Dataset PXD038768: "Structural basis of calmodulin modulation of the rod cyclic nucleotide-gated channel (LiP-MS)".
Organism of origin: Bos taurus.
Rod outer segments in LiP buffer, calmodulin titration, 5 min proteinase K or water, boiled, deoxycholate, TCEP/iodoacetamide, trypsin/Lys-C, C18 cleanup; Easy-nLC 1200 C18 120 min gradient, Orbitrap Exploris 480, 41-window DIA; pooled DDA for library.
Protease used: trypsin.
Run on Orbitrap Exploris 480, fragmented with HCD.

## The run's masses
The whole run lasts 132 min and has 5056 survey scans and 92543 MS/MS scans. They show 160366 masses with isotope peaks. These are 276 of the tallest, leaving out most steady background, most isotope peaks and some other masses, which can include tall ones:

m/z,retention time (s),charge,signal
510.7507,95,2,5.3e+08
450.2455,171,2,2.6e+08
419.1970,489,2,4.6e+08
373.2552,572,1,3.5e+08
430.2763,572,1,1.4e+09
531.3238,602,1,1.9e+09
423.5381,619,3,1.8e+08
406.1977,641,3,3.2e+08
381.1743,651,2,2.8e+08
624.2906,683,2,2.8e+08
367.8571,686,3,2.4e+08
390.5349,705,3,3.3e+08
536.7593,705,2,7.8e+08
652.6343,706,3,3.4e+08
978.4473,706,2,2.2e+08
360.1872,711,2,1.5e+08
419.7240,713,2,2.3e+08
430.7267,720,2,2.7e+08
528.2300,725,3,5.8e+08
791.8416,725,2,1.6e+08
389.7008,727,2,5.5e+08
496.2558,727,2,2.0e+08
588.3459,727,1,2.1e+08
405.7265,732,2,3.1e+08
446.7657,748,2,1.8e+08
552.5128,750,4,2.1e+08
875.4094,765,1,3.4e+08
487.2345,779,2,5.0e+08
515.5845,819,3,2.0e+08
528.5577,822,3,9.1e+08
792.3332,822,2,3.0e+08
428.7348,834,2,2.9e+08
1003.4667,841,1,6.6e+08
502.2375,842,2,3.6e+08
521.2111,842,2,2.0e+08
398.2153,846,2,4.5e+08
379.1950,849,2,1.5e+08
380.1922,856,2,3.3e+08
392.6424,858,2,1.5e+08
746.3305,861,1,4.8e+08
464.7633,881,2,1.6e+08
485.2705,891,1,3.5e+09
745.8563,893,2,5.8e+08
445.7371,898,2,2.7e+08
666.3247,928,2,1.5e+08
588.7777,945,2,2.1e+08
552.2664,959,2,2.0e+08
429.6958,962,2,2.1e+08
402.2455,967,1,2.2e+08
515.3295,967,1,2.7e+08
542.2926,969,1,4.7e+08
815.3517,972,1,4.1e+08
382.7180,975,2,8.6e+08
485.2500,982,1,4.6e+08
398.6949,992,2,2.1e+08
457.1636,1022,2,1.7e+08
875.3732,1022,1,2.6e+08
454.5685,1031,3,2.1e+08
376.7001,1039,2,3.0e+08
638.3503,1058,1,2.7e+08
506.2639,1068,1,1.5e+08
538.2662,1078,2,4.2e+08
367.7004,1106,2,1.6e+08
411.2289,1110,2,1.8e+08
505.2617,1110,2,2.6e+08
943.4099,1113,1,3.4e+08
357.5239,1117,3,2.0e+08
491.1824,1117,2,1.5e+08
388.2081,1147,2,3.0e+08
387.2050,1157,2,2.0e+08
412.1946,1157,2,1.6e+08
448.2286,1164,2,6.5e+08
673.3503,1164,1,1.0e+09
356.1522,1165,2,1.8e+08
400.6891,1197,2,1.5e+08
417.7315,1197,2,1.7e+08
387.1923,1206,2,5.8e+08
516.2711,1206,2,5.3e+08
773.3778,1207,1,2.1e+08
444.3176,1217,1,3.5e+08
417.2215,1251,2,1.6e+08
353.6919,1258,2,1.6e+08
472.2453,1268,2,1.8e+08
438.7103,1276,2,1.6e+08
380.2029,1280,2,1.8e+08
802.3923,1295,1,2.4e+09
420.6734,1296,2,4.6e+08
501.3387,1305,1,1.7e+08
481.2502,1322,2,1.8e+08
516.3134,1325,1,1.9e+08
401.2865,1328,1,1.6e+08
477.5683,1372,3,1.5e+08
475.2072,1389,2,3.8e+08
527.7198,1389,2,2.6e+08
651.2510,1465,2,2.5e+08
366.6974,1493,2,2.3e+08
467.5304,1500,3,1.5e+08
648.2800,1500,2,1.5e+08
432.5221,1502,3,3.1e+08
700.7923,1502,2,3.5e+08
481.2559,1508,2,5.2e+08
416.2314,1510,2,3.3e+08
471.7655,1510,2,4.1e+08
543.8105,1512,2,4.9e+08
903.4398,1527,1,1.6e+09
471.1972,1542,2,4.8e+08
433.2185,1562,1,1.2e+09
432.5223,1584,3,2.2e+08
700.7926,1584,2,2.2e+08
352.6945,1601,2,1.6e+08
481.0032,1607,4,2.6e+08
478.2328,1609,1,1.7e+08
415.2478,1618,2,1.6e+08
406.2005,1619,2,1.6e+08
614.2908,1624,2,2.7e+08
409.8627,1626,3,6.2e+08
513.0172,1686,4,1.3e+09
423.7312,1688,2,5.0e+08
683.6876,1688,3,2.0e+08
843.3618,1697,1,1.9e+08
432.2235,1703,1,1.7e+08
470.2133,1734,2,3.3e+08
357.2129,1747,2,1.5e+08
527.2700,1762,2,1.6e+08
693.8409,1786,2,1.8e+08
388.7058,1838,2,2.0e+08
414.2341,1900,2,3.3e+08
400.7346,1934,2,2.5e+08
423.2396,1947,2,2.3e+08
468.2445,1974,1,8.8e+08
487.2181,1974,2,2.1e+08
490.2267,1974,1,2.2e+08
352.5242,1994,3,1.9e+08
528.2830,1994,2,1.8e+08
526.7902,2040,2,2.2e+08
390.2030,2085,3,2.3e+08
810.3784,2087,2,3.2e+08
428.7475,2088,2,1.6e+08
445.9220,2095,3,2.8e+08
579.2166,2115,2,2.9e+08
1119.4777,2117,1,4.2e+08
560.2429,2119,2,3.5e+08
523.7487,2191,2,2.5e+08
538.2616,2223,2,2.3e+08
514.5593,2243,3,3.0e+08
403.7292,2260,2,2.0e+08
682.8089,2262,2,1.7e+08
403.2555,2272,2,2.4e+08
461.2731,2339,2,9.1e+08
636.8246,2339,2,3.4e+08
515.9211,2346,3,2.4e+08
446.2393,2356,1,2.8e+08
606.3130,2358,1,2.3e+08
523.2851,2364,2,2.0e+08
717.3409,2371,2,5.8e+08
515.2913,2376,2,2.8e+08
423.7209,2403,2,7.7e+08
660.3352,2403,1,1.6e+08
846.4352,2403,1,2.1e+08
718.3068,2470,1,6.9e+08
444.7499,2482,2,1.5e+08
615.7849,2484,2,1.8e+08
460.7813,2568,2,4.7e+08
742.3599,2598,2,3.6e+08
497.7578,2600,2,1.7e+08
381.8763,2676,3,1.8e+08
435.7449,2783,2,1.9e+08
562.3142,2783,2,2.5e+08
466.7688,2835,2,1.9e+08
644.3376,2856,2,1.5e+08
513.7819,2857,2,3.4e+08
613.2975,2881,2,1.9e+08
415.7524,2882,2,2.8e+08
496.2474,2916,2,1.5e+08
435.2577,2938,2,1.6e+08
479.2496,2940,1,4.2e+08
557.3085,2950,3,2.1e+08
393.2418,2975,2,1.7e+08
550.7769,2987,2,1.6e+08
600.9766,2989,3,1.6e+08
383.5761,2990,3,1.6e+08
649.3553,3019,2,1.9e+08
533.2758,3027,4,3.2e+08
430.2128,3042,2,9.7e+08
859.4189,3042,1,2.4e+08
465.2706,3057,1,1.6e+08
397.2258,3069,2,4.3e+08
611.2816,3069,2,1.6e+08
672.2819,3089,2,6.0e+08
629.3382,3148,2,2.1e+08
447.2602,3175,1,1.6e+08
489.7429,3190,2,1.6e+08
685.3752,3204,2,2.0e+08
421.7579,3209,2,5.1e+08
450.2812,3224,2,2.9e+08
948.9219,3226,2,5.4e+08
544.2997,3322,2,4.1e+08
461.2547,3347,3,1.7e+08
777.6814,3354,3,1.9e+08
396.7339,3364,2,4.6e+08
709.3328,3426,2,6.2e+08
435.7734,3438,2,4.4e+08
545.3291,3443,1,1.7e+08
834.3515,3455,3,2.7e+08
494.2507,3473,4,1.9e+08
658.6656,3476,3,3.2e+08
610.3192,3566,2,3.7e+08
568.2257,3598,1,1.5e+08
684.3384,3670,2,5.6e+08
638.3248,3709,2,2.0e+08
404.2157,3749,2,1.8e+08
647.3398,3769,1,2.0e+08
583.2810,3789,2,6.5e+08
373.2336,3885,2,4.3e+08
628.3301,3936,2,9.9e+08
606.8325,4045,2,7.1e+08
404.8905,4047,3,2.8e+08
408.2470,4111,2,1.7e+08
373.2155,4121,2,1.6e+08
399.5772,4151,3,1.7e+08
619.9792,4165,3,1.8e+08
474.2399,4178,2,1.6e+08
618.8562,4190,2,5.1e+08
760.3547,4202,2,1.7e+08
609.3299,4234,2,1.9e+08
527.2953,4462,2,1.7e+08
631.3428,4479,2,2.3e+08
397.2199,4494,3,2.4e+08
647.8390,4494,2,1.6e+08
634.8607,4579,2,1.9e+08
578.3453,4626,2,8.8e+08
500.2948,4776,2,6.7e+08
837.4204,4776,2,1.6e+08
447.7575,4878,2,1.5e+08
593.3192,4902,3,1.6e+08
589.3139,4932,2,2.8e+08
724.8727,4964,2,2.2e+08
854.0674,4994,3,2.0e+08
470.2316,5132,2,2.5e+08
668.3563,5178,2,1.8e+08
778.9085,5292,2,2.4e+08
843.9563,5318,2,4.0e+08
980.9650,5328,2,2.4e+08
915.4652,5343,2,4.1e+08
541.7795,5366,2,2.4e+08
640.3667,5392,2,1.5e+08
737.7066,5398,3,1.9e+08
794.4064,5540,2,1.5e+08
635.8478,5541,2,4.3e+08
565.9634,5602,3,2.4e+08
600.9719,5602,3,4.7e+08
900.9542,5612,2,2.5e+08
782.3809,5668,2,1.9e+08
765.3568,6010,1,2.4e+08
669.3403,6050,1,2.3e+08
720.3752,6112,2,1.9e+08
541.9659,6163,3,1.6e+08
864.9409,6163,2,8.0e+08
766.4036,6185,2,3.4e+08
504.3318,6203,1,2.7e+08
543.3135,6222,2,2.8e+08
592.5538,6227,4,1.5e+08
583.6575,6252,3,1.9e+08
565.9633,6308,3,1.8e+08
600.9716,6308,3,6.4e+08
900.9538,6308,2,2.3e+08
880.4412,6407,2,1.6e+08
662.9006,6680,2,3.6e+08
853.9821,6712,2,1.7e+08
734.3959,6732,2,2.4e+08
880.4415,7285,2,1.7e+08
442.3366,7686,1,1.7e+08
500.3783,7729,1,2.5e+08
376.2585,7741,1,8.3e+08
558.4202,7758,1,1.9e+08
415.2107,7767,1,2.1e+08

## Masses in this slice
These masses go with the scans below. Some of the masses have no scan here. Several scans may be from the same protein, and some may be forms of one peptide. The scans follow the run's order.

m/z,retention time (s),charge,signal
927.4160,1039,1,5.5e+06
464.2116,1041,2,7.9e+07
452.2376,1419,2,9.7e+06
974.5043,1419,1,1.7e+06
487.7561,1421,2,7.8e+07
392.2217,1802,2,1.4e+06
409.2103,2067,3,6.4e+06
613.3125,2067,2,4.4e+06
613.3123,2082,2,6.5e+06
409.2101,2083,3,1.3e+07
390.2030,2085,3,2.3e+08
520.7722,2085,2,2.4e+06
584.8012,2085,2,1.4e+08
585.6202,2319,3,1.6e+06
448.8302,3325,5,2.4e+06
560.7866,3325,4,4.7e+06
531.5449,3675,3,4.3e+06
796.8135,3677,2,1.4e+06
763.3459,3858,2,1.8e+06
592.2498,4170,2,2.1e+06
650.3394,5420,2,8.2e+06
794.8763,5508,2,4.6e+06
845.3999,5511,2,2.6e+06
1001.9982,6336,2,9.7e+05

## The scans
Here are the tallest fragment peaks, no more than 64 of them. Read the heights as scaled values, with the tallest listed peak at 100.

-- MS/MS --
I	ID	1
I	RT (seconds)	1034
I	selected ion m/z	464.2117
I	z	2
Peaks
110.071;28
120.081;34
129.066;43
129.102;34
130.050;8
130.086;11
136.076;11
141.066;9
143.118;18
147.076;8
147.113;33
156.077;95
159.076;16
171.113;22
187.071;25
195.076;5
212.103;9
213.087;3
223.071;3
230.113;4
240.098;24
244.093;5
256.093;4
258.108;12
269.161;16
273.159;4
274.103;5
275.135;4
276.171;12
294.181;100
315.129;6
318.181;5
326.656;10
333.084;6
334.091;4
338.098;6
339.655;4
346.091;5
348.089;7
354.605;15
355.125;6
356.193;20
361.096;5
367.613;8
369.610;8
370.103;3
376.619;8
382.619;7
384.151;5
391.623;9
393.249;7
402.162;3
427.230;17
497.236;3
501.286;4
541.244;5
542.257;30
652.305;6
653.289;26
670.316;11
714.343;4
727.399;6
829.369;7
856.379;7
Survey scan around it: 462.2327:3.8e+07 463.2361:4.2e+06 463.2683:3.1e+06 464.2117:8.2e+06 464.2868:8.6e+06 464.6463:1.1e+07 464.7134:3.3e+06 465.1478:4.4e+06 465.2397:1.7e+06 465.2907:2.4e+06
Possible sequences:
* AGEQDASIH [near certain]
From: Neural cell adhesion molecule 1 (NCAM1, P31836)
Identified fragments: 110.071 is H immonium, 129.066 is b2, 156.077 is y1, 230.113 is a3, 240.098 is b3-H2O, 256.093 is DAS-H2O internal, 258.108 is b3, 269.161 is y2, 274.103 is DAS internal, 315.129 is GEQ internal, 326.656 is y6-H2O 2+, 356.193 is y3, 402.162 is QDAS internal, 427.230 is y4, 542.257 is y5, 652.305 is y6-H2O, 653.289 is y6-NH3, 670.316 is y6, 856.379 is y8

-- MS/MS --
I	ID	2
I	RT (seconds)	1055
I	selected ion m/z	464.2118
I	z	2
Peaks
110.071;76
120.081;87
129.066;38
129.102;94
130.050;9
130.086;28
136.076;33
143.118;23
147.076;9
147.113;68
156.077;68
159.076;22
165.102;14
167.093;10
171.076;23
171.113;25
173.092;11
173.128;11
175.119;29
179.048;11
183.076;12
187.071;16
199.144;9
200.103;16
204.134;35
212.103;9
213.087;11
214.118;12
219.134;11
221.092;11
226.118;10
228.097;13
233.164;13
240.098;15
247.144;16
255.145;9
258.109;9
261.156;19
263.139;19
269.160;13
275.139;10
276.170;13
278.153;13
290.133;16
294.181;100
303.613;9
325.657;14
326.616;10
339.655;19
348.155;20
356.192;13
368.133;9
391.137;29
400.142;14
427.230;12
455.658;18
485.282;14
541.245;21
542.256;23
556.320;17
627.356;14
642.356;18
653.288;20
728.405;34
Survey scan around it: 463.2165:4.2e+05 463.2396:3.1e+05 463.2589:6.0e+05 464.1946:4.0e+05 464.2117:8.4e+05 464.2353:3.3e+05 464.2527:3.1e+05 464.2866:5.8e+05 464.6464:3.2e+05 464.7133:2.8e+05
The same precursor as scan 1 and at about the same time. The peaks in common include scan 1's b2, b3, y1, y2, y3, y4 and y5.
Possible sequences:
* AGEQDASIH [near certain]
From: Neural cell adhesion molecule 1 (NCAM1, P31836)
Identified fragments: 110.071 is H immonium, 129.066 is b2, 156.077 is y1, 214.118 is y4 2+, 240.098 is b3-H2O, 258.109 is b3, 269.160 is y2, 356.192 is y3, 427.230 is y4, 542.256 is y5, 653.288 is y6-NH3

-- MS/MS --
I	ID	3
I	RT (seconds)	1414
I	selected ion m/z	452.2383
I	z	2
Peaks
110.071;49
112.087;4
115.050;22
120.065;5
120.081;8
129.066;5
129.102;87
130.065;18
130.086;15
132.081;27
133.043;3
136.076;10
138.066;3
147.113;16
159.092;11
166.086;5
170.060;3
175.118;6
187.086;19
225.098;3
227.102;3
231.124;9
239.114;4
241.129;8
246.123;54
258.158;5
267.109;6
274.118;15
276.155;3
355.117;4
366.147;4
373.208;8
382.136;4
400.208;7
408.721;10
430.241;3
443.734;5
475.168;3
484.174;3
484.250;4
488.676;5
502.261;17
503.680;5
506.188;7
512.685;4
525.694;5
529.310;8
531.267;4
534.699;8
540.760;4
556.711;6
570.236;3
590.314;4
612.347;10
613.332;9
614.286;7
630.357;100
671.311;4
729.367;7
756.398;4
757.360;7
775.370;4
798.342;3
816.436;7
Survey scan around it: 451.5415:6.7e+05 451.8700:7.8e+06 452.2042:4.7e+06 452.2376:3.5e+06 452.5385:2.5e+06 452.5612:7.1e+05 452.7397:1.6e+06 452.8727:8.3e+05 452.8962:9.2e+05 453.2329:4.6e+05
Possible sequences:
* SWTRPEK [near certain]
From: Neural cell adhesion molecule 1 (NCAM1, P31836)
Identified fragments: 112.087 is R-NH3 immonium, 129.102 is y1-H2O, 130.086 is y1-NH3, 147.113 is y1, 159.092 is W immonium, 246.123 is a2, 274.118 is b2, 276.155 is y2, 373.208 is y3, 400.208 is y6-NH3 2+, 408.721 is y6 2+, 484.250 is TRPE internal, 529.310 is y4, 531.267 is b4, 612.347 is y5-H2O, 613.332 is y5-NH3, 630.357 is y5, 729.367 is a6, 757.360 is b6, 816.436 is y6

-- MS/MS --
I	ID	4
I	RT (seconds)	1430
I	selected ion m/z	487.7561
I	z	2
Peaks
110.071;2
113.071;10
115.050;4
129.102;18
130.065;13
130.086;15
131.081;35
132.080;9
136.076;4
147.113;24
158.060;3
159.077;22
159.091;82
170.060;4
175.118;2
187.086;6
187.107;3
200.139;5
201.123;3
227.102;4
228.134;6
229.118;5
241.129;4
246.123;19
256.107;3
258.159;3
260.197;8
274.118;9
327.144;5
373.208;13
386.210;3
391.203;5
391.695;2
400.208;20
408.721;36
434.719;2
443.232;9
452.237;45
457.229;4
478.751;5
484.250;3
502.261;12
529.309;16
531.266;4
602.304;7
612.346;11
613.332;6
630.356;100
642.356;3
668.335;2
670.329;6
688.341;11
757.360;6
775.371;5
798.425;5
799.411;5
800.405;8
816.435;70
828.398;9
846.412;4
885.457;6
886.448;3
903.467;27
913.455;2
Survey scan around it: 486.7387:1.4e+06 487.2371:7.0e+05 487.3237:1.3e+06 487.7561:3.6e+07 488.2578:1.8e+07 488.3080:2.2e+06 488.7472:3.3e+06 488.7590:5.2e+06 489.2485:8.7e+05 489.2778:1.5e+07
Relative to scan 3, this peptide measures about 71.04 Da heavier. The two peak together, so the shorter may have broken off the longer in the ion source. The peaks in common include that scan's y1, y3, y4, y5, y6 and y6 2+. Shifted by that mass: scan 3's b4 to 602.304 (b5 here), b6 to 828.398 (b7 here).
Possible sequences:
* ASWTRPEK [near certain]
From: Neural cell adhesion molecule 1 (NCAM1, P31836)
Identified fragments: 129.102 is y1-H2O, 130.086 is y1-NH3, 131.081 is a2, 147.113 is y1, 159.077 is b2, 159.091 is W immonium, 227.102 is PE internal, 246.123 is SW-CO internal, 256.107 is SW-H2O internal, 274.118 is SW internal, 327.144 is b3-H2O, 373.208 is y3, 400.208 is y6-NH3 2+, 408.721 is y6 2+, 443.232 is y7-H2O 2+, 452.237 is y7 2+, 478.751 is p-H2O 2+, 484.250 is TRPE internal, 529.309 is y4, 531.266 is SWTR internal, 602.304 is b5, 612.346 is y5-H2O, 613.332 is y5-NH3, 630.356 is y5, 798.425 is y6-H2O, 799.411 is y6-NH3, 800.405 is a7, 816.435 is y6, 828.398 is b7, 885.457 is y7-H2O, 886.448 is y7-NH3, 903.467 is y7

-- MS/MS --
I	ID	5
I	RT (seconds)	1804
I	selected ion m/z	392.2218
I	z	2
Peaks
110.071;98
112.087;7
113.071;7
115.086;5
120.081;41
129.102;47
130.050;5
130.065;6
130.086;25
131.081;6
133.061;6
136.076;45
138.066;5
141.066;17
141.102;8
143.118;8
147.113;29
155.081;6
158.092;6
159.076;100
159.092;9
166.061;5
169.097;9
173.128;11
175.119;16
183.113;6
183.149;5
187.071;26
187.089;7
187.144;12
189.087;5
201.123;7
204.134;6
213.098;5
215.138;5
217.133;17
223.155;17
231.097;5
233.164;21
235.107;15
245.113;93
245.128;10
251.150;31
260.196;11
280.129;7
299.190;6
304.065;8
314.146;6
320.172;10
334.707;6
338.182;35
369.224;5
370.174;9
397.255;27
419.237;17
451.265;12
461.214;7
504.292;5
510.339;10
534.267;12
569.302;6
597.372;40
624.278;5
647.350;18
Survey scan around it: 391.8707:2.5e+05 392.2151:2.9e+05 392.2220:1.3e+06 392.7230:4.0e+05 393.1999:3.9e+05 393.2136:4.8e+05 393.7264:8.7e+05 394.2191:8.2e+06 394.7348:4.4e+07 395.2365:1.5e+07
Possible sequences:
* DASIHLK [near certain]
From: Neural cell adhesion molecule 1 (NCAM1, P31836)
Identified fragments: 110.071 is H immonium, 129.102 is y1-H2O, 130.086 is y1-NH3, 147.113 is y1, 159.076 is a2, 187.071 is b2, 260.196 is y2, 299.190 is y5 2+, 320.172 is SIH-H2O internal, 334.707 is y6 2+, 338.182 is SIH internal, 397.255 is y3, 451.265 is SIHL internal, 510.339 is y4, 597.372 is y5

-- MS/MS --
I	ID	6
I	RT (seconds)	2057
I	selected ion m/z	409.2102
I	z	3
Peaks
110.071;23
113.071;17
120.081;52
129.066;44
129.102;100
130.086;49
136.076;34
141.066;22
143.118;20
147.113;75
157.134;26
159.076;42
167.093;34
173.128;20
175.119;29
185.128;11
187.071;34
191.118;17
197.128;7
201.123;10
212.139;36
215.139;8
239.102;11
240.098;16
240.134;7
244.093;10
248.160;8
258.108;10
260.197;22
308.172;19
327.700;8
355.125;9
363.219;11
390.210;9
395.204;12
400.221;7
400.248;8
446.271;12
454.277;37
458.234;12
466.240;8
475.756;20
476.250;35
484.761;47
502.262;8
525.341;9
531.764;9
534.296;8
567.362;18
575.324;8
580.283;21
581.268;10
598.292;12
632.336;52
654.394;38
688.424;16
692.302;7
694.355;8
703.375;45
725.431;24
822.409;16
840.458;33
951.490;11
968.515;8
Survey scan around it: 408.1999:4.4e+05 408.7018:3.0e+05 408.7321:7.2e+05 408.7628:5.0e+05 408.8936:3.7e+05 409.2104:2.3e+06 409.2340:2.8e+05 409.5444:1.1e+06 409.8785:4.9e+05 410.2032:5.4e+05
Against scan 2, the neutral mass is about 298.20 Da heavier. Recurring here: that scan's b2 and b3. Shifted by that mass, divided by the ion's charge: scan 2's y1 to 454.277 (y3 here), y2 to 567.362 (y4 here), y3 to 654.394 (y5 here), y4 to 725.431 (y6 here), y4 2+ to 363.219 (y6 2+ here).
Possible sequences:
* AGEQDASIH(cam)LK [very likely]
From: Neural cell adhesion molecule 1 (NCAM1, P31836)
Identified fragments: 110.071 is H immonium, 129.066 is b2, 129.102 is y1-H2O, 130.086 is y1-NH3, 147.113 is y1, 240.098 is b3-H2O, 258.108 is b3, 260.197 is y2, 327.700 is y5 2+, 363.219 is y6 2+, 395.204 is SIH(cam) internal, 454.277 is y3, 466.240 is ASIH(cam) internal, 475.756 is y8-H2O 2+, 476.250 is y8-NH3 2+, 484.761 is y8 2+, 567.362 is y4, 654.394 is y5, 725.431 is y6, 840.458 is y7, 951.490 is y8-NH3, 968.515 is y8

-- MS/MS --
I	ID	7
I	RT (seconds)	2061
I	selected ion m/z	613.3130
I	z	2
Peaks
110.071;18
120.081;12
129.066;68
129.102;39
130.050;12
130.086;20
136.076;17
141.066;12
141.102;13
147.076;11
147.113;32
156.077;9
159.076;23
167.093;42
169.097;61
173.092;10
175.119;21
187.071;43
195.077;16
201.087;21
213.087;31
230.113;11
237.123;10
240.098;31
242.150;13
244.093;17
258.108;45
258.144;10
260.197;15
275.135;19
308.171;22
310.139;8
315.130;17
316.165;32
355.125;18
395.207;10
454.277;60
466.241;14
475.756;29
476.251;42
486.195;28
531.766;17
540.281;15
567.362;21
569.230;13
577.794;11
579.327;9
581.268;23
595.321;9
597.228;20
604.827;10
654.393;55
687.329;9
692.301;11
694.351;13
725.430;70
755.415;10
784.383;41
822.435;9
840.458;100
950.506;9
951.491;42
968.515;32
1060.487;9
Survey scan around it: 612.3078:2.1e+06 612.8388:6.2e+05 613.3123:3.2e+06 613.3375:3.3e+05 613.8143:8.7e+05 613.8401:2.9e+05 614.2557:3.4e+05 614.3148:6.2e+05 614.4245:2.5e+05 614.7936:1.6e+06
Same neutral mass as scan 6, in a different charge state and at about the same time. The peaks in common include that scan's y1, y2, y3, y4, y5, y6, y7 and y8.
Possible sequences:
* AGEQDASIH(cam)LK [very likely]
From: Neural cell adhesion molecule 1 (NCAM1, P31836)
Identified fragments: 110.071 is H immonium, 129.066 is b2, 129.102 is y1-H2O, 130.086 is y1-NH3, 141.066 is AS-H2O internal, 147.113 is y1, 159.076 is AS internal, 187.071 is GE internal, 230.113 is a3, 240.098 is b3-H2O, 244.093 is QD internal, 258.108 is b3, 260.197 is y2, 308.171 is IH(cam) internal, 315.130 is GEQ internal, 454.277 is y3, 466.241 is ASIH(cam) internal, 475.756 is y8-H2O 2+, 476.251 is y8-NH3 2+, 540.281 is y9-H2O 2+, 567.362 is y4, 577.794 is y10 2+, 654.393 is y5, 725.430 is y6, 840.458 is y7, 950.506 is y8-H2O, 951.491 is y8-NH3, 968.515 is y8

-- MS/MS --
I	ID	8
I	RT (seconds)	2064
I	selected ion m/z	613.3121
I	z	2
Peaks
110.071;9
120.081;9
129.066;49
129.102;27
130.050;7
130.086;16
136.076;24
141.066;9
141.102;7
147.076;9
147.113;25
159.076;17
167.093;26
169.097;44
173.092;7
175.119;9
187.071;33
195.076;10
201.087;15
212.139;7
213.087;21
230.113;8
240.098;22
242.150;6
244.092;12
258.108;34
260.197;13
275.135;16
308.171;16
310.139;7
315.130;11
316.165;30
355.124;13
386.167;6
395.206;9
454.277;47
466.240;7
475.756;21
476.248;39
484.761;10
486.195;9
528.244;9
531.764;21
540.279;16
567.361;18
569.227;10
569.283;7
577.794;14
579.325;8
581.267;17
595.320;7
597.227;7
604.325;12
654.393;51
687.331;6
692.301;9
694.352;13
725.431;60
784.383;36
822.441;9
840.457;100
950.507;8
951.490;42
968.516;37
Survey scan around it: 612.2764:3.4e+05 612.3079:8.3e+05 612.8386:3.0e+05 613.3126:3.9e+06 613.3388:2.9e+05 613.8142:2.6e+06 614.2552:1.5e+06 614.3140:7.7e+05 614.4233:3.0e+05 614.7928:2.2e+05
Same neutral mass as scan 6, at another charge and at about the same time. Recurring here: that scan's y2, y3, y4, y5, y6, y7, y8 and y8 2+.
Possible sequences:
* AGEQDASIH(cam)LK [very likely]
From: Neural cell adhesion molecule 1 (NCAM1, P31836)
Identified fragments: 110.071 is H immonium, 129.066 is b2, 129.102 is y1-H2O, 130.086 is y1-NH3, 141.066 is AS-H2O internal, 147.113 is y1, 159.076 is AS internal, 187.071 is GE internal, 230.113 is a3, 240.098 is b3-H2O, 244.092 is QD internal, 258.108 is b3, 260.197 is y2, 308.171 is IH(cam) internal, 315.130 is GEQ internal, 386.167 is b4, 395.206 is SIH(cam) internal, 454.277 is y3, 466.240 is ASIH(cam) internal, 475.756 is y8-H2O 2+, 476.248 is y8-NH3 2+, 484.761 is y8 2+, 540.279 is y9-H2O 2+, 567.361 is y4, 569.283 is y10-NH3 2+, 577.794 is y10 2+, 654.393 is y5, 725.431 is y6, 822.441 is y7-H2O, 840.457 is y7, 950.507 is y8-H2O, 951.490 is y8-NH3, 968.516 is y8

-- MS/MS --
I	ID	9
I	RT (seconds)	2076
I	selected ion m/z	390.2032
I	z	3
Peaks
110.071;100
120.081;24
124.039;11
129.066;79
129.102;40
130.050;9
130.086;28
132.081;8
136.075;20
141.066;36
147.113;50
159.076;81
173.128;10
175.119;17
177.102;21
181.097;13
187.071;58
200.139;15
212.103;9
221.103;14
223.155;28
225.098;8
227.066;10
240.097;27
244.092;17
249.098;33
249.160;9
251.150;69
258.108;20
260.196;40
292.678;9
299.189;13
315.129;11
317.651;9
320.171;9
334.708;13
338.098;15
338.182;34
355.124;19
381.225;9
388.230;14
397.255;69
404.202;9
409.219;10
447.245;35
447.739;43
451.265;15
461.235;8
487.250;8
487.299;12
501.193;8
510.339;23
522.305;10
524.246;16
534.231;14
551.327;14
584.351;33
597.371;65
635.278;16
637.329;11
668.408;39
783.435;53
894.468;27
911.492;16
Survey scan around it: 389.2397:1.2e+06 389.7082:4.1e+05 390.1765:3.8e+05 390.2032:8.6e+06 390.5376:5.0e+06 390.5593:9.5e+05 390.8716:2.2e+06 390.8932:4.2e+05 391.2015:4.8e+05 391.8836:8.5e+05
Compared with scan 6, this peptide measures about 57.02 Da lighter. Recurring here: that scan's b2, b3, y1 and y2. Moved by the same mass, divided by the ion's charge: scan 6's y3 to 397.255, y4 to 510.339, y5 to 597.371, y5 2+ to 299.189, y6 to 668.408.
Possible sequences:
* AGEQDASIHLK [near certain]
From: Neural cell adhesion molecule 1 (NCAM1, P31836)
Identified fragments: 110.071 is H immonium, 129.066 is b2, 129.102 is y1-H2O, 130.086 is y1-NH3, 141.066 is AS-H2O internal, 147.113 is y1, 159.076 is AS internal, 187.071 is GE internal, 223.155 is IH-CO internal, 240.097 is b3-H2O, 244.092 is QD internal, 251.150 is IH internal, 258.108 is b3, 260.196 is y2, 299.189 is y5 2+, 315.129 is GEQ internal, 320.171 is SIH-H2O internal, 334.708 is y6 2+, 338.182 is SIH internal, 397.255 is y3, 409.219 is ASIH internal, 447.245 is y8-H2O 2+, 447.739 is y8-NH3 2+, 451.265 is SIHL internal, 501.193 is b5, 510.339 is y4, 597.371 is y5, 668.408 is y6, 783.435 is y7, 894.468 is y8-NH3, 911.492 is y8

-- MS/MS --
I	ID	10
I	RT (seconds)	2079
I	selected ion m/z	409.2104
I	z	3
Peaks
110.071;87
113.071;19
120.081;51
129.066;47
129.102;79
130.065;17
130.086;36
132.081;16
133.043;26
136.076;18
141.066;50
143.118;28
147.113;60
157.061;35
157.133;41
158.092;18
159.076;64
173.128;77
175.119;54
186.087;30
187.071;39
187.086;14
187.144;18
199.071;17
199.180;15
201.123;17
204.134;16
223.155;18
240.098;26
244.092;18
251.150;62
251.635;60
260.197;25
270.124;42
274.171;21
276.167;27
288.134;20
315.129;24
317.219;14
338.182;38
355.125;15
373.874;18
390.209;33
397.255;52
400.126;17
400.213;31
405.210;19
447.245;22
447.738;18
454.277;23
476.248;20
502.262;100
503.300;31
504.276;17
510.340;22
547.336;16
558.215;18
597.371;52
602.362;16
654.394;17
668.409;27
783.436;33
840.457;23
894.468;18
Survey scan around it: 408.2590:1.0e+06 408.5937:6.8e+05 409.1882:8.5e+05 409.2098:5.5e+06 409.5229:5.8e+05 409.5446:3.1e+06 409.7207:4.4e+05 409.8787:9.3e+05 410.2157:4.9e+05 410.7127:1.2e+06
Relative to scan 9, this peptide measures about 57.02 Da heavier. The peaks in common include that scan's y1, y2, y3, y4, y5, y6 and y7. Moved by the same mass: scan 9's b2 to 186.087, b3 to 315.129, b5 to 558.215.
Possible sequences:
* (cam)-AGEQDASIHLK [very likely]
From: Neural cell adhesion molecule 1 (NCAM1, P31836)
Identified fragments: 110.071 is H immonium, 129.066 is b1, 129.102 is y1-H2O, 130.086 is y1-NH3, 147.113 is y1, 158.092 is a2, 186.087 is b2, 260.197 is y2, 315.129 is b3, 338.182 is SIH internal, 397.255 is y3, 447.245 is y8-H2O 2+, 447.738 is y8-NH3 2+, 510.340 is y4, 558.215 is b5, 597.371 is y5, 668.409 is y6, 783.436 is y7, 894.468 is y8-NH3

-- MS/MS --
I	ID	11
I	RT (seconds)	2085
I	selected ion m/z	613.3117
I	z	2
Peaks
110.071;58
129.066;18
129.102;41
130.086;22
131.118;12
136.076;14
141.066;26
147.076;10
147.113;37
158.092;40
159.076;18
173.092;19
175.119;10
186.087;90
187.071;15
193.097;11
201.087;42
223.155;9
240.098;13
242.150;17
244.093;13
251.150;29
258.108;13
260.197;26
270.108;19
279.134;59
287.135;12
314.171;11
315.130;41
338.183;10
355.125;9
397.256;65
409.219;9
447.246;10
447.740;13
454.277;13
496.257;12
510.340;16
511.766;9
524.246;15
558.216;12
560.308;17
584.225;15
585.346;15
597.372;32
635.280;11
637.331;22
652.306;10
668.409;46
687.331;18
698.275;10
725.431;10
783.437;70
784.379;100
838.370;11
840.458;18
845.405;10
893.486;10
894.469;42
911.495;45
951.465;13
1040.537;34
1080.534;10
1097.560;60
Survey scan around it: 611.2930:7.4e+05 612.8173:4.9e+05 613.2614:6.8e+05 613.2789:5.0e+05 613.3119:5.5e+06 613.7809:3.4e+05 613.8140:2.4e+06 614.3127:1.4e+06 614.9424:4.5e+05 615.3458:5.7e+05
The same neutral mass as scan 10, in a different charge state and at about the same time. Shared peaks include scan 10's b5, y1, y2, y3, y4, y5, y6 and y7.
Possible sequences:
* (cam)-AGEQDASIHLK [very likely]
From: Neural cell adhesion molecule 1 (NCAM1, P31836)
Identified fragments: 110.071 is H immonium, 129.066 is b1, 129.102 is y1-H2O, 130.086 is y1-NH3, 141.066 is AS-H2O internal, 147.113 is y1, 158.092 is a2, 159.076 is AS internal, 186.087 is b2, 187.071 is GE internal, 223.155 is IH-CO internal, 240.098 is EQ-H2O internal, 244.093 is QD internal, 251.150 is IH internal, 258.108 is EQ internal, 260.197 is y2, 287.135 is a3, 315.130 is b3, 338.183 is SIH internal, 397.256 is y3, 409.219 is ASIH internal, 447.246 is y8-H2O 2+, 447.740 is y8-NH3 2+, 510.340 is y4, 511.766 is y9-H2O 2+, 558.216 is b5, 597.372 is y5, 668.409 is y6, 698.275 is b7-H2O, 783.437 is y7, 893.486 is y8-H2O, 894.469 is y8-NH3, 911.495 is y8, 1040.537 is y9, 1080.534 is y10-NH3, 1097.560 is y10

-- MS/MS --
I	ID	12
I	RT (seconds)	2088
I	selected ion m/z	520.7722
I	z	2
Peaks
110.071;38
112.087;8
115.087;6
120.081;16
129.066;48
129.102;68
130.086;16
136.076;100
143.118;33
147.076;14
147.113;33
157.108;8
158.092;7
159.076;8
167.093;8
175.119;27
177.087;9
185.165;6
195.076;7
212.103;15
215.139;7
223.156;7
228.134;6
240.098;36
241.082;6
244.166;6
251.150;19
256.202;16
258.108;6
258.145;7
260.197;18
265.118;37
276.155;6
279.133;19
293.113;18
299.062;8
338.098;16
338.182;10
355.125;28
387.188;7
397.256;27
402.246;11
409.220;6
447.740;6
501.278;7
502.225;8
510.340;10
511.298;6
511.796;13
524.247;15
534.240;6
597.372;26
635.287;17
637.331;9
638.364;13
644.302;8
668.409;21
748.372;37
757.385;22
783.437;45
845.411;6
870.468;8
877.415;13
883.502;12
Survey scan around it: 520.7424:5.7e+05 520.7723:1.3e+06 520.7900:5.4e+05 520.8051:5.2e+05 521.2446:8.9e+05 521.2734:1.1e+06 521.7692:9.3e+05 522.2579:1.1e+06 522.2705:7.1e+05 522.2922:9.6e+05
Against scan 9, the neutral mass is about 128.06 Da lighter. The two peak together, so the shorter may have broken off the longer in the ion source. Recurring here: scan 9's y1, y2, y3, y4, y5, y6 and y7.
Possible sequences:
* EQDASIHLK [near certain]
From: Neural cell adhesion molecule 1 (NCAM1, P31836)
Identified fragments: 110.071 is H immonium, 129.102 is y1-H2O, 130.086 is y1-NH3, 147.113 is y1, 240.098 is b2-H2O, 241.082 is b2-NH3, 258.108 is b2, 260.197 is y2, 338.182 is SIH internal, 355.125 is b3-H2O, 387.188 is DASI internal, 397.256 is y3, 409.220 is ASIH internal, 447.740 is y8-NH3 2+, 510.340 is y4, 597.372 is y5, 668.409 is y6, 783.437 is y7

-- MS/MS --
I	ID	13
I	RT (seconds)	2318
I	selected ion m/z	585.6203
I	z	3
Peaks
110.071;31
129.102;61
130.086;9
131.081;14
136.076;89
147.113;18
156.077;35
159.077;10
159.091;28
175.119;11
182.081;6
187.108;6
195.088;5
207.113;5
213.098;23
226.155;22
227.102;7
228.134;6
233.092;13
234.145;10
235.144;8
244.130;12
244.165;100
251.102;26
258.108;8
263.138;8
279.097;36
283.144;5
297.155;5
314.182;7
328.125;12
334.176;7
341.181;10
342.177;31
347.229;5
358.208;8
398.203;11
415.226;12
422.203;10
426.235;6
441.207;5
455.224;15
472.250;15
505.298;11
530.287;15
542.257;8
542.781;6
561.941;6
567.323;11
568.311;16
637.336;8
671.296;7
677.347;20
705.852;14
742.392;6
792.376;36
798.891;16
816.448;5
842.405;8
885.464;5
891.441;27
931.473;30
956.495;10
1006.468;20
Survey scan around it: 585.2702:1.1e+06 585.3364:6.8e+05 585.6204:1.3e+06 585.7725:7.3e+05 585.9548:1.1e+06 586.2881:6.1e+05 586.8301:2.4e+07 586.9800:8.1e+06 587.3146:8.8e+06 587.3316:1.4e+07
Against scan 4, this peptide measures about 780.34 Da heavier. Recurring here: scan 4's b2. Shifted by that mass, divided by the ion's charge: that scan's y6 2+ to 798.891 (y13 2+ here), y7 2+ to 842.405 (y14 2+ here).
Possible sequences:
* ASWTRPEKQETLDGH [near certain]
From: Neural cell adhesion molecule 1 (NCAM1, P31836)
Identified fragments: 110.071 is H immonium, 131.081 is a2, 156.077 is y1, 159.077 is b2, 159.091 is W immonium, 195.088 is y2-H2O, 213.098 is y2, 328.125 is y3, 441.207 is y4, 455.224 is y8-H2O 2+, 542.257 is y5, 542.781 is b9 2+, 561.941 is y14 3+, 671.296 is y6, 705.852 is y12 2+, 798.891 is y13 2+, 842.405 is y14 2+, 956.495 is b8

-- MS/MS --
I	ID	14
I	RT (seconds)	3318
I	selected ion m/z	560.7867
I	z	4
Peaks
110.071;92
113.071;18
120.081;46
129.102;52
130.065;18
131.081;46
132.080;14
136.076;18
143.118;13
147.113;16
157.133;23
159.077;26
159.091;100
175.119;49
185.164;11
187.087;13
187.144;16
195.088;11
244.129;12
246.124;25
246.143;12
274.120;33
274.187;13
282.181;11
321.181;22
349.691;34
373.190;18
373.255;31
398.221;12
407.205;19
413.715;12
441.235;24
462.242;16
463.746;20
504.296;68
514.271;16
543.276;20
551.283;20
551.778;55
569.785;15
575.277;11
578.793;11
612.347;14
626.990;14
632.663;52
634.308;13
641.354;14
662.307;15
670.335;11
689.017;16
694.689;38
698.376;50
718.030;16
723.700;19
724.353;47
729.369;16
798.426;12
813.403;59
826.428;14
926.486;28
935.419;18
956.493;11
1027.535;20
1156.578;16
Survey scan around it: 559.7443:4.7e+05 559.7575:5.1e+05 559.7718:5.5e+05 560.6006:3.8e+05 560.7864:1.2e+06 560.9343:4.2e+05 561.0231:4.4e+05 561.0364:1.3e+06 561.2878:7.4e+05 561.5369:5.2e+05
Relative to scan 13, this peptide measures about 485.28 Da heavier. Recurring here: scan 13's b2 and b8. Moved by the same mass: scan 13's y1 to 641.354 (y5 here), y2 to 698.376 (y6 here), y3 to 813.403 (y7 here), y4 to 926.486 (y8 here), y5 to 1027.535 (y9 here).
Possible sequences:
* ASWTRPEKQETLDGHMVVR [near certain]
From: Neural cell adhesion molecule 1 (NCAM1, P31836)
Identified fragments: 110.071 is H immonium, 131.081 is a2, 159.077 is b2, 159.091 is W immonium, 175.119 is y1, 195.088 is GH internal, 246.124 is SW-CO internal, 274.120 is SW internal, 274.187 is y2, 321.181 is y5 2+, 349.691 is y6 2+, 373.255 is y3, 407.205 is y7 2+, 463.746 is y8 2+, 504.296 is y4, 514.271 is y9 2+, 569.785 is y10-H2O 2+, 578.793 is y10 2+, 632.663 is y16 3+, 634.308 is y11-NH3 2+, 641.354 is y5, 694.689 is y17 3+, 698.376 is y6, 723.700 is y18 3+, 813.403 is y7, 926.486 is y8, 956.493 is b8, 1027.535 is y9, 1156.578 is y10

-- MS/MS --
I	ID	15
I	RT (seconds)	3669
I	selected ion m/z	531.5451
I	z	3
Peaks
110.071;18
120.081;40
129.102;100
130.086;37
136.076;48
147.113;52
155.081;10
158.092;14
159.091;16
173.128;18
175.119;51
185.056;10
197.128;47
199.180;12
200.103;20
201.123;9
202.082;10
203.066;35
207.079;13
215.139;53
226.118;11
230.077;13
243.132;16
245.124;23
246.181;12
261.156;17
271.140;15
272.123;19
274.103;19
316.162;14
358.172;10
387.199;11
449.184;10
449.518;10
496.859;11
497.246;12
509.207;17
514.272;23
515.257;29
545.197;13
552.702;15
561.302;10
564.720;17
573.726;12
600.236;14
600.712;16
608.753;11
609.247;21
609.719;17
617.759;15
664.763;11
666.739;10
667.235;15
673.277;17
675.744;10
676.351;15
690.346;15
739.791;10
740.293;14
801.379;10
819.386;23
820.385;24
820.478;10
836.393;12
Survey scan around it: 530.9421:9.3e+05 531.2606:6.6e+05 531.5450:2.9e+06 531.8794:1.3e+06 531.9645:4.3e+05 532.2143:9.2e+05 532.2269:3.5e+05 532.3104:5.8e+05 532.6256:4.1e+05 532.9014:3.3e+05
Possible sequences:
* NDEAEYVC(cam)IAENK, carrying a calcium ion in place of two protons (+37.947 Da) at an undetermined site [toss-up]
From: Neural cell adhesion molecule 1 (NCAM1, P31836), if the peptide is right
Identified fragments: 129.102 is y1-H2O, 130.086 is y1-NH3, 136.076 is Y immonium, 147.113 is y1, 202.082 is a2, 230.077 is b2, 261.156 is y2, 509.207 is y8-NH3 2+, 573.726 is y9-NH3 2+, 608.753 is y10-H2O 2+, 609.247 is y10-NH3 2+, 617.759 is y10 2+, 673.277 is y11-H2O 2+, 739.791 is y12 2+, 740.293 is y12 2+ iso1

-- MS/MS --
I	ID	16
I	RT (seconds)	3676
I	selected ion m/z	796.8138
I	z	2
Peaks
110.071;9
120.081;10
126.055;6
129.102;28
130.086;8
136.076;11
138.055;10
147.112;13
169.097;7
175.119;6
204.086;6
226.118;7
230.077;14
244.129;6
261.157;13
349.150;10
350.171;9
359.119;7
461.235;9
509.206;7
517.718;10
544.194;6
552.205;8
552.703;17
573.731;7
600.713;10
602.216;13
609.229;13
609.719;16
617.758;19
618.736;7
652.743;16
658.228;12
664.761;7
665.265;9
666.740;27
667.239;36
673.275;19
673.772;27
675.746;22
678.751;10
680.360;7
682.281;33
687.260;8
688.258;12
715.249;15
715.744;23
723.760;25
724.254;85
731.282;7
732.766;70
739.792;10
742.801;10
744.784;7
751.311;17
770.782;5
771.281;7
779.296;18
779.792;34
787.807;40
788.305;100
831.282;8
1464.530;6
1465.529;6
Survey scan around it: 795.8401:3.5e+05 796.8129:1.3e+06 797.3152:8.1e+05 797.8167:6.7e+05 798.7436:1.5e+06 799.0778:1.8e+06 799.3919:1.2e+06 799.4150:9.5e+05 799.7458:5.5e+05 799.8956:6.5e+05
Possible sequences:
* NDEAEYVC(cam)IAENK, carrying a calcium ion in place of two protons (+37.947 Da) at an undetermined site [very likely]
From: Neural cell adhesion molecule 1 (NCAM1, P31836)
Identified fragments: 129.102 is y1-H2O, 130.086 is y1-NH3, 136.076 is Y immonium, 147.112 is y1, 230.077 is b2, 244.129 is y2-NH3, 261.157 is y2, 359.119 is b3, 461.235 is y4, 573.731 is y9-NH3 2+, 617.758 is y10 2+, 673.275 is y11-H2O 2+, 673.772 is y11-H2O 2+ iso1, 682.281 is y11 2+, 731.282 is y12-NH3 2+, 739.792 is y12 2+, 787.807 is p-H2O 2+, 788.305 is p-NH3 2+

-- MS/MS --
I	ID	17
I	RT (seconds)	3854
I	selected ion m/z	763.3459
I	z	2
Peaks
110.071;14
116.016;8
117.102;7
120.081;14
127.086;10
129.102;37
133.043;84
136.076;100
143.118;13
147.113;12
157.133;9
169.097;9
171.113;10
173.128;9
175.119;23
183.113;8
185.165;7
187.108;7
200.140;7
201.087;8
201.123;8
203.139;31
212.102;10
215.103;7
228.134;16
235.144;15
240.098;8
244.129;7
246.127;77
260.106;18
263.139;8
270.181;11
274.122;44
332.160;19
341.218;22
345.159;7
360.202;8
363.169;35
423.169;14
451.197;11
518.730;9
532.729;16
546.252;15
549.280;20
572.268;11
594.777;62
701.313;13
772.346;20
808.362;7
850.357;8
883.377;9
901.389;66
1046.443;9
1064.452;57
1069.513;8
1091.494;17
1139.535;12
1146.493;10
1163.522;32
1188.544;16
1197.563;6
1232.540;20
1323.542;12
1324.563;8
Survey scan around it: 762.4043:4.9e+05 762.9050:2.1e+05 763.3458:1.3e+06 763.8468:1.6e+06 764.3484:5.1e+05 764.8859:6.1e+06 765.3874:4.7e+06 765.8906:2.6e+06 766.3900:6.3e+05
Possible sequences:
* VDKNDEAEYVC(cam)IA [near certain]
From: Neural cell adhesion molecule 1 (NCAM1, P31836)
Identified fragments: 133.043 is C(cam) immonium, 136.076 is Y immonium, 187.108 is a2, 203.139 is y2, 215.103 is b2, 345.159 is y3-H2O, 363.169 is y3, 423.169 is YVC(cam) internal, 451.197 is b8 2+, 532.729 is b9 2+, 572.268 is b5, 701.313 is b6, 772.346 is b7, 883.377 is b8-H2O, 901.389 is b8, 1046.443 is b9-H2O, 1064.452 is b9, 1146.493 is b10-NH3, 1163.522 is b10, 1323.542 is b11

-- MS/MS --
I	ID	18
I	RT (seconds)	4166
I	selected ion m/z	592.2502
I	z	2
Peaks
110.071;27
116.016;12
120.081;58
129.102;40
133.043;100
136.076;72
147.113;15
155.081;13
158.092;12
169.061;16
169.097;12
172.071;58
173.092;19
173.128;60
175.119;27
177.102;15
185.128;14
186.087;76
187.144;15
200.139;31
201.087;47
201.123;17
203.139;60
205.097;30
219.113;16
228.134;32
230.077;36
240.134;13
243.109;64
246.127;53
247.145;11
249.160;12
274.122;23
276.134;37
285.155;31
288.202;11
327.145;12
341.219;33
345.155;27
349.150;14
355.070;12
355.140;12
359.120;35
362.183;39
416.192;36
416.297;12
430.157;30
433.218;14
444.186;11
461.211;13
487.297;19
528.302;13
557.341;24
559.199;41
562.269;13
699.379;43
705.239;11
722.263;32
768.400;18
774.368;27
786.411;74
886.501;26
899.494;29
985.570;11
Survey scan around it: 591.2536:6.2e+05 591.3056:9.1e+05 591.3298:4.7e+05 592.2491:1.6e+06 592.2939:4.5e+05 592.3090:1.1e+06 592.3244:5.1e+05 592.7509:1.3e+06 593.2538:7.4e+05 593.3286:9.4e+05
Against scan 17, this peptide measures about 342.19 Da lighter. Recurring here: scan 17's y2. Moved by the same mass: that scan's b5 to 230.077 (b2 here), b6 to 359.120 (b3 here), b7 to 430.157 (b4 here), b8 to 559.199 (b5 here), b9 to 722.263 (b6 here).
Possible sequences:
* NDEAEYVC(cam)IA [near certain]
From: Neural cell adhesion molecule 1 (NCAM1, P31836)
Identified fragments: 133.043 is C(cam) immonium, 136.076 is Y immonium, 185.128 is y2-H2O, 203.139 is y2, 230.077 is b2, 359.120 is b3, 430.157 is b4, 559.199 is b5, 705.239 is b6-NH3, 722.263 is b6

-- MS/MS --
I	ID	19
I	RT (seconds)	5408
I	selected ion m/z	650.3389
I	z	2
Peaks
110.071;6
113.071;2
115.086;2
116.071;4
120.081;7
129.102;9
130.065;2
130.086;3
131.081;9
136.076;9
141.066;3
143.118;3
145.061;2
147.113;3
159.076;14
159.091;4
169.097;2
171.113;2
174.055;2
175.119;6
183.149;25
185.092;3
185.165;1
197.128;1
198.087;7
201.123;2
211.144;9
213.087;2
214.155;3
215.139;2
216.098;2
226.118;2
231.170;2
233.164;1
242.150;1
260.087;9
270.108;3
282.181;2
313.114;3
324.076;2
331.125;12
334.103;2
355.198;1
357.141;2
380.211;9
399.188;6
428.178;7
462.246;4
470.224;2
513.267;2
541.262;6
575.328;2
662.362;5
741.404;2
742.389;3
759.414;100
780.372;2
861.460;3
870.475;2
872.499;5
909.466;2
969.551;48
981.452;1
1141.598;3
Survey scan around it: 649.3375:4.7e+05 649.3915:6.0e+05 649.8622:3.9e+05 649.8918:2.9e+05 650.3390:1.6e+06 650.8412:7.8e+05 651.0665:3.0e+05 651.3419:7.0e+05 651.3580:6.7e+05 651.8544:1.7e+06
Possible sequences:
* ASGDPIPSITWR [near certain]
From: Neural cell adhesion molecule 1 (NCAM1, P31836)
Identified fragments: 131.081 is a2, 141.066 is b2-H2O, 145.061 is SG internal, 159.076 is b2, 159.091 is W immonium, 175.119 is y1, 183.149 is PI-CO internal, 185.092 is PS internal, 197.128 is IT-H2O internal, 198.087 is b3-H2O, 201.123 is SI internal, 211.144 is PI internal, 213.087 is DP internal, 215.139 is IT internal, 216.098 is b3, 260.087 is SGD internal, 270.108 is GDP internal, 313.114 is b4-H2O, 331.125 is b4, 357.141 is SGDP internal, 380.211 is y6 2+, 428.178 is b5, 462.246 is y3, 513.267 is a6, 541.262 is b6, 575.328 is y4, 662.362 is y5, 741.404 is y6-H2O, 742.389 is y6-NH3, 759.414 is y6, 872.499 is y7, 969.551 is y8, 1141.598 is y10

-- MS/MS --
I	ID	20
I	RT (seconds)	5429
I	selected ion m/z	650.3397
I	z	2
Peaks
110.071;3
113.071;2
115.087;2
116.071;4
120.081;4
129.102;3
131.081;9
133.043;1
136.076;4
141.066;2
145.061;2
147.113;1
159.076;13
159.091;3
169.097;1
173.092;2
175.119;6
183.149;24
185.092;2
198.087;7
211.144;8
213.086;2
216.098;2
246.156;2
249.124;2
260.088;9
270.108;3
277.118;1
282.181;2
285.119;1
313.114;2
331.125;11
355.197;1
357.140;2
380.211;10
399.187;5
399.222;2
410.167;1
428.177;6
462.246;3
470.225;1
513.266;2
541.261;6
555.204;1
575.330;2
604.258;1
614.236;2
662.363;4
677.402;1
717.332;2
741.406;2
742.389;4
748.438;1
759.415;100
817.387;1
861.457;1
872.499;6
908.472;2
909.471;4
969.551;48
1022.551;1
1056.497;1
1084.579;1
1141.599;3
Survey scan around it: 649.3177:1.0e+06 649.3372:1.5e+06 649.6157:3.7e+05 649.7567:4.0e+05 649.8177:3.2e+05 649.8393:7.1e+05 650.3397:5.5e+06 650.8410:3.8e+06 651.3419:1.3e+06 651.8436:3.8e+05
The same precursor as scan 19 and at about the same time. The peaks in common include scan 19's y3, y4, y5, y6, y6 2+, y7, y8 and y10.
Possible sequences:
* ASGDPIPSITWR [near certain]
From: Neural cell adhesion molecule 1 (NCAM1, P31836)
Identified fragments: 131.081 is a2, 141.066 is b2-H2O, 145.061 is SG internal, 159.076 is b2, 159.091 is W immonium, 175.119 is y1, 183.149 is PI-CO internal, 185.092 is PS internal, 198.087 is b3-H2O, 211.144 is PI internal, 213.086 is DP internal, 216.098 is b3, 260.088 is SGD internal, 270.108 is GDP internal, 313.114 is b4-H2O, 331.125 is b4, 357.140 is SGDP internal, 380.211 is y6 2+, 399.222 is PSIT internal, 410.167 is b5-H2O, 428.177 is b5, 462.246 is y3, 513.266 is a6, 541.261 is b6, 575.330 is y4, 662.363 is y5, 741.406 is y6-H2O, 742.389 is y6-NH3, 759.415 is y6, 872.499 is y7, 969.551 is y8, 1084.579 is y9, 1141.599 is y10

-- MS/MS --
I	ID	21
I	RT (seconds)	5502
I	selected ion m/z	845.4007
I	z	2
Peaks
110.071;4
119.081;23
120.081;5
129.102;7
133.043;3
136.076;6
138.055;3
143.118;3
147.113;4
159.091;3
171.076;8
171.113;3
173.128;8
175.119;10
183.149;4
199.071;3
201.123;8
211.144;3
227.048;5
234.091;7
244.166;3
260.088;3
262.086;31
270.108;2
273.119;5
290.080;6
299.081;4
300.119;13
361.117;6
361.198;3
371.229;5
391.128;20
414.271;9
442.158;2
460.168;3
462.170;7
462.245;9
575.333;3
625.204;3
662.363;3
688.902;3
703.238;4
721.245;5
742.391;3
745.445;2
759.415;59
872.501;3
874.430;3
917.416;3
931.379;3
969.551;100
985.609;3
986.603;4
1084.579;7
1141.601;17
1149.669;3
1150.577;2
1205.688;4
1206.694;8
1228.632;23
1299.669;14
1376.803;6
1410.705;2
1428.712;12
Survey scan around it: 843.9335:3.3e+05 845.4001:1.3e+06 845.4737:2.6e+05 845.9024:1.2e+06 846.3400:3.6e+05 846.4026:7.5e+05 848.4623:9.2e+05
Compared with scan 20, this peptide measures about 390.12 Da heavier. Shared peaks include scan 20's y3, y4, y5, y6, y7, y8, y9 and y10. Shifted by that mass: that scan's b4 to 721.245 (b7 here), b6 to 931.379 (b9 here).
Possible sequences:
* TC(cam)EASGDPIPSITWR [near certain]
From: Neural cell adhesion molecule 1 (NCAM1, P31836)
Identified fragments: 133.043 is C(cam) immonium, 159.091 is W immonium, 173.128 is SI-CO internal, 175.119 is y1, 183.149 is PI-CO internal, 201.123 is SI internal, 211.144 is PI internal, 234.091 is a2, 260.088 is SGD internal, 262.086 is b2, 270.108 is GDP internal, 290.080 is C(cam)E internal, 361.117 is C(cam)EA internal, 361.198 is y2, 391.128 is b3, 462.170 is b4, 462.245 is y3, 575.333 is y4, 662.363 is y5, 703.238 is b7-H2O, 721.245 is b7, 742.391 is y6-NH3, 759.415 is y6, 872.501 is y7, 931.379 is b9, 969.551 is y8, 1084.579 is y9, 1141.601 is y10, 1228.632 is y11, 1299.669 is y12, 1410.705 is y13-H2O, 1428.712 is y13

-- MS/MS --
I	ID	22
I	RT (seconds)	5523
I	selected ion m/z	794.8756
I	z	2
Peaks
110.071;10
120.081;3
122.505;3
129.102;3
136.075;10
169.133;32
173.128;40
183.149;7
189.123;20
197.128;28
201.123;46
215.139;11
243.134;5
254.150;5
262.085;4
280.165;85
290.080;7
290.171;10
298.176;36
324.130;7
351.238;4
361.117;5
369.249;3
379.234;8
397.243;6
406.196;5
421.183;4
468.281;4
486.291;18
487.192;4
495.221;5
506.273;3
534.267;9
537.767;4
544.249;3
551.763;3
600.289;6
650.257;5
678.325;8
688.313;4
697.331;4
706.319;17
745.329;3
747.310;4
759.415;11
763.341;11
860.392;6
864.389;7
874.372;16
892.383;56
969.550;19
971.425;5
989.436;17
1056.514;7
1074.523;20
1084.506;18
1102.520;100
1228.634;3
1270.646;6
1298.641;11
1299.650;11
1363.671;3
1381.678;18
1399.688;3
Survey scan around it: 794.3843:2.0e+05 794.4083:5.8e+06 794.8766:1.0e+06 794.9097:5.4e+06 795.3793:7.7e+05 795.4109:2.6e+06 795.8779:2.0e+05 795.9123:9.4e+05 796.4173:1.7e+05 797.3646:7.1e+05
Possible sequences: unidentified

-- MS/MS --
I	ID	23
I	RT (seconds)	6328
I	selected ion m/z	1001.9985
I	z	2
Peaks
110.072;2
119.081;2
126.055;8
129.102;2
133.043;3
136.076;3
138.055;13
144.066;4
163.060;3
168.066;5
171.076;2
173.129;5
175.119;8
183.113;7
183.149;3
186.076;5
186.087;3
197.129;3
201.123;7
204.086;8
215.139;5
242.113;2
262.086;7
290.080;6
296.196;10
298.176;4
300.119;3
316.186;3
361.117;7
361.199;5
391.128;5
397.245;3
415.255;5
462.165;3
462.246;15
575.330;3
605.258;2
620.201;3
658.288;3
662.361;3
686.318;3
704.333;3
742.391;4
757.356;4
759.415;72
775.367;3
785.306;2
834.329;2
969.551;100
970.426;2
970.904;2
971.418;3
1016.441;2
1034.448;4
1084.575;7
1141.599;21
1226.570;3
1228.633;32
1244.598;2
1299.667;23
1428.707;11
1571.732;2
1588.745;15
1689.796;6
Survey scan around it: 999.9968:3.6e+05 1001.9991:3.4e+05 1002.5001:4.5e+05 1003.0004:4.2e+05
Against scan 21, the neutral mass is about 313.20 Da heavier. Shared peaks include that scan's y5, y6, y8, y9, y10, y11, y12 and y13. Moved by the same mass: scan 21's b3 to 704.333 (b6 here), b4 to 775.367 (b7 here), b7 to 1034.448 (b10 here).
Possible sequences:
* VTLTC(cam)EASGDPIPSITWR [near certain]
From: Neural cell adhesion molecule 1 (NCAM1, P31836)
Identified fragments: 133.043 is C(cam) immonium, 173.129 is a2, 175.119 is y1, 183.113 is b2-H2O, 197.129 is TL-H2O internal, 201.123 is b2, 215.139 is TL internal, 262.086 is TC(cam) internal, 290.080 is C(cam)E internal, 296.196 is b3-H2O, 298.176 is IPS internal, 316.186 is TLT internal, 361.117 is C(cam)EA internal, 361.199 is y2, 391.128 is TC(cam)E internal, 397.245 is b4-H2O, 415.255 is b4, 462.165 is TC(cam)EA internal, 462.246 is y3, 575.330 is y4, 662.361 is y5, 686.318 is b6-H2O, 704.333 is b6, 742.391 is y6-NH3, 757.356 is b7-H2O, 759.415 is y6, 775.367 is b7, 969.551 is y8, 1016.441 is b10-H2O, 1034.448 is b10, 1084.575 is y9, 1141.599 is y10, 1226.570 is b12-H2O, 1228.633 is y11, 1299.667 is y12, 1428.707 is y13, 1588.745 is y14, 1689.796 is y15

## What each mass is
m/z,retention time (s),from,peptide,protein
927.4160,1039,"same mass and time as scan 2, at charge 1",AGEQDASIH,NCAM1
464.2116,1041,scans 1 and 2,AGEQDASIH,NCAM1
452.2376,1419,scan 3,SWTRPEK,NCAM1
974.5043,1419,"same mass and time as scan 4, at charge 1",ASWTRPEK,NCAM1
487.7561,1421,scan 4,ASWTRPEK,NCAM1
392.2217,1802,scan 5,DASIHLK,NCAM1
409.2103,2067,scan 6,AGEQDASIH(cam)LK,NCAM1
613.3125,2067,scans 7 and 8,AGEQDASIH(cam)LK,NCAM1
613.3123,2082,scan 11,(cam)-AGEQDASIHLK,NCAM1
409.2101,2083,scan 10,(cam)-AGEQDASIHLK,NCAM1
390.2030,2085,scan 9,AGEQDASIHLK,NCAM1
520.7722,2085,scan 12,EQDASIHLK,NCAM1
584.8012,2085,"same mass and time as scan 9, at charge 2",AGEQDASIHLK,NCAM1
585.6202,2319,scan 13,ASWTRPEKQETLDGH,NCAM1
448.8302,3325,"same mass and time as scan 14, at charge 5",ASWTRPEKQETLDGHMVVR,NCAM1
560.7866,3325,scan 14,ASWTRPEKQETLDGHMVVR,NCAM1
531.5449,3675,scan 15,NDEAEYVC(cam)IAENK + a calcium ion in place of two protons (+37.947 Da) (site open) (only a guess),"NCAM1, if the peptide is right"
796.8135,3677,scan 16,"NDEAEYVC(cam)IAENK, carrying a calcium ion in place of two protons (+37.947 Da) at an undetermined site",NCAM1
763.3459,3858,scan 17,VDKNDEAEYVC(cam)IA,NCAM1
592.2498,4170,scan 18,NDEAEYVC(cam)IA,NCAM1
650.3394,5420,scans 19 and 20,ASGDPIPSITWR,NCAM1
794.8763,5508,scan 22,not assigned,-
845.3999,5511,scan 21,TC(cam)EASGDPIPSITWR,NCAM1
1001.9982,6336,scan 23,VTLTC(cam)EASGDPIPSITWR,NCAM1

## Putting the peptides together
- Scans 1, 2, 3, 4, 5, 6, 7, 8, 9, 10, 11, 12, 13, 14, 16, 17, 18, 19, 20, 21 and 23: 14 peptides of Neural cell adhesion molecule 1 (NCAM1, P31836). These scans cover residues 276-302, 324-341 and 353-371 of its 853 residues. Scan 15 may belong here too.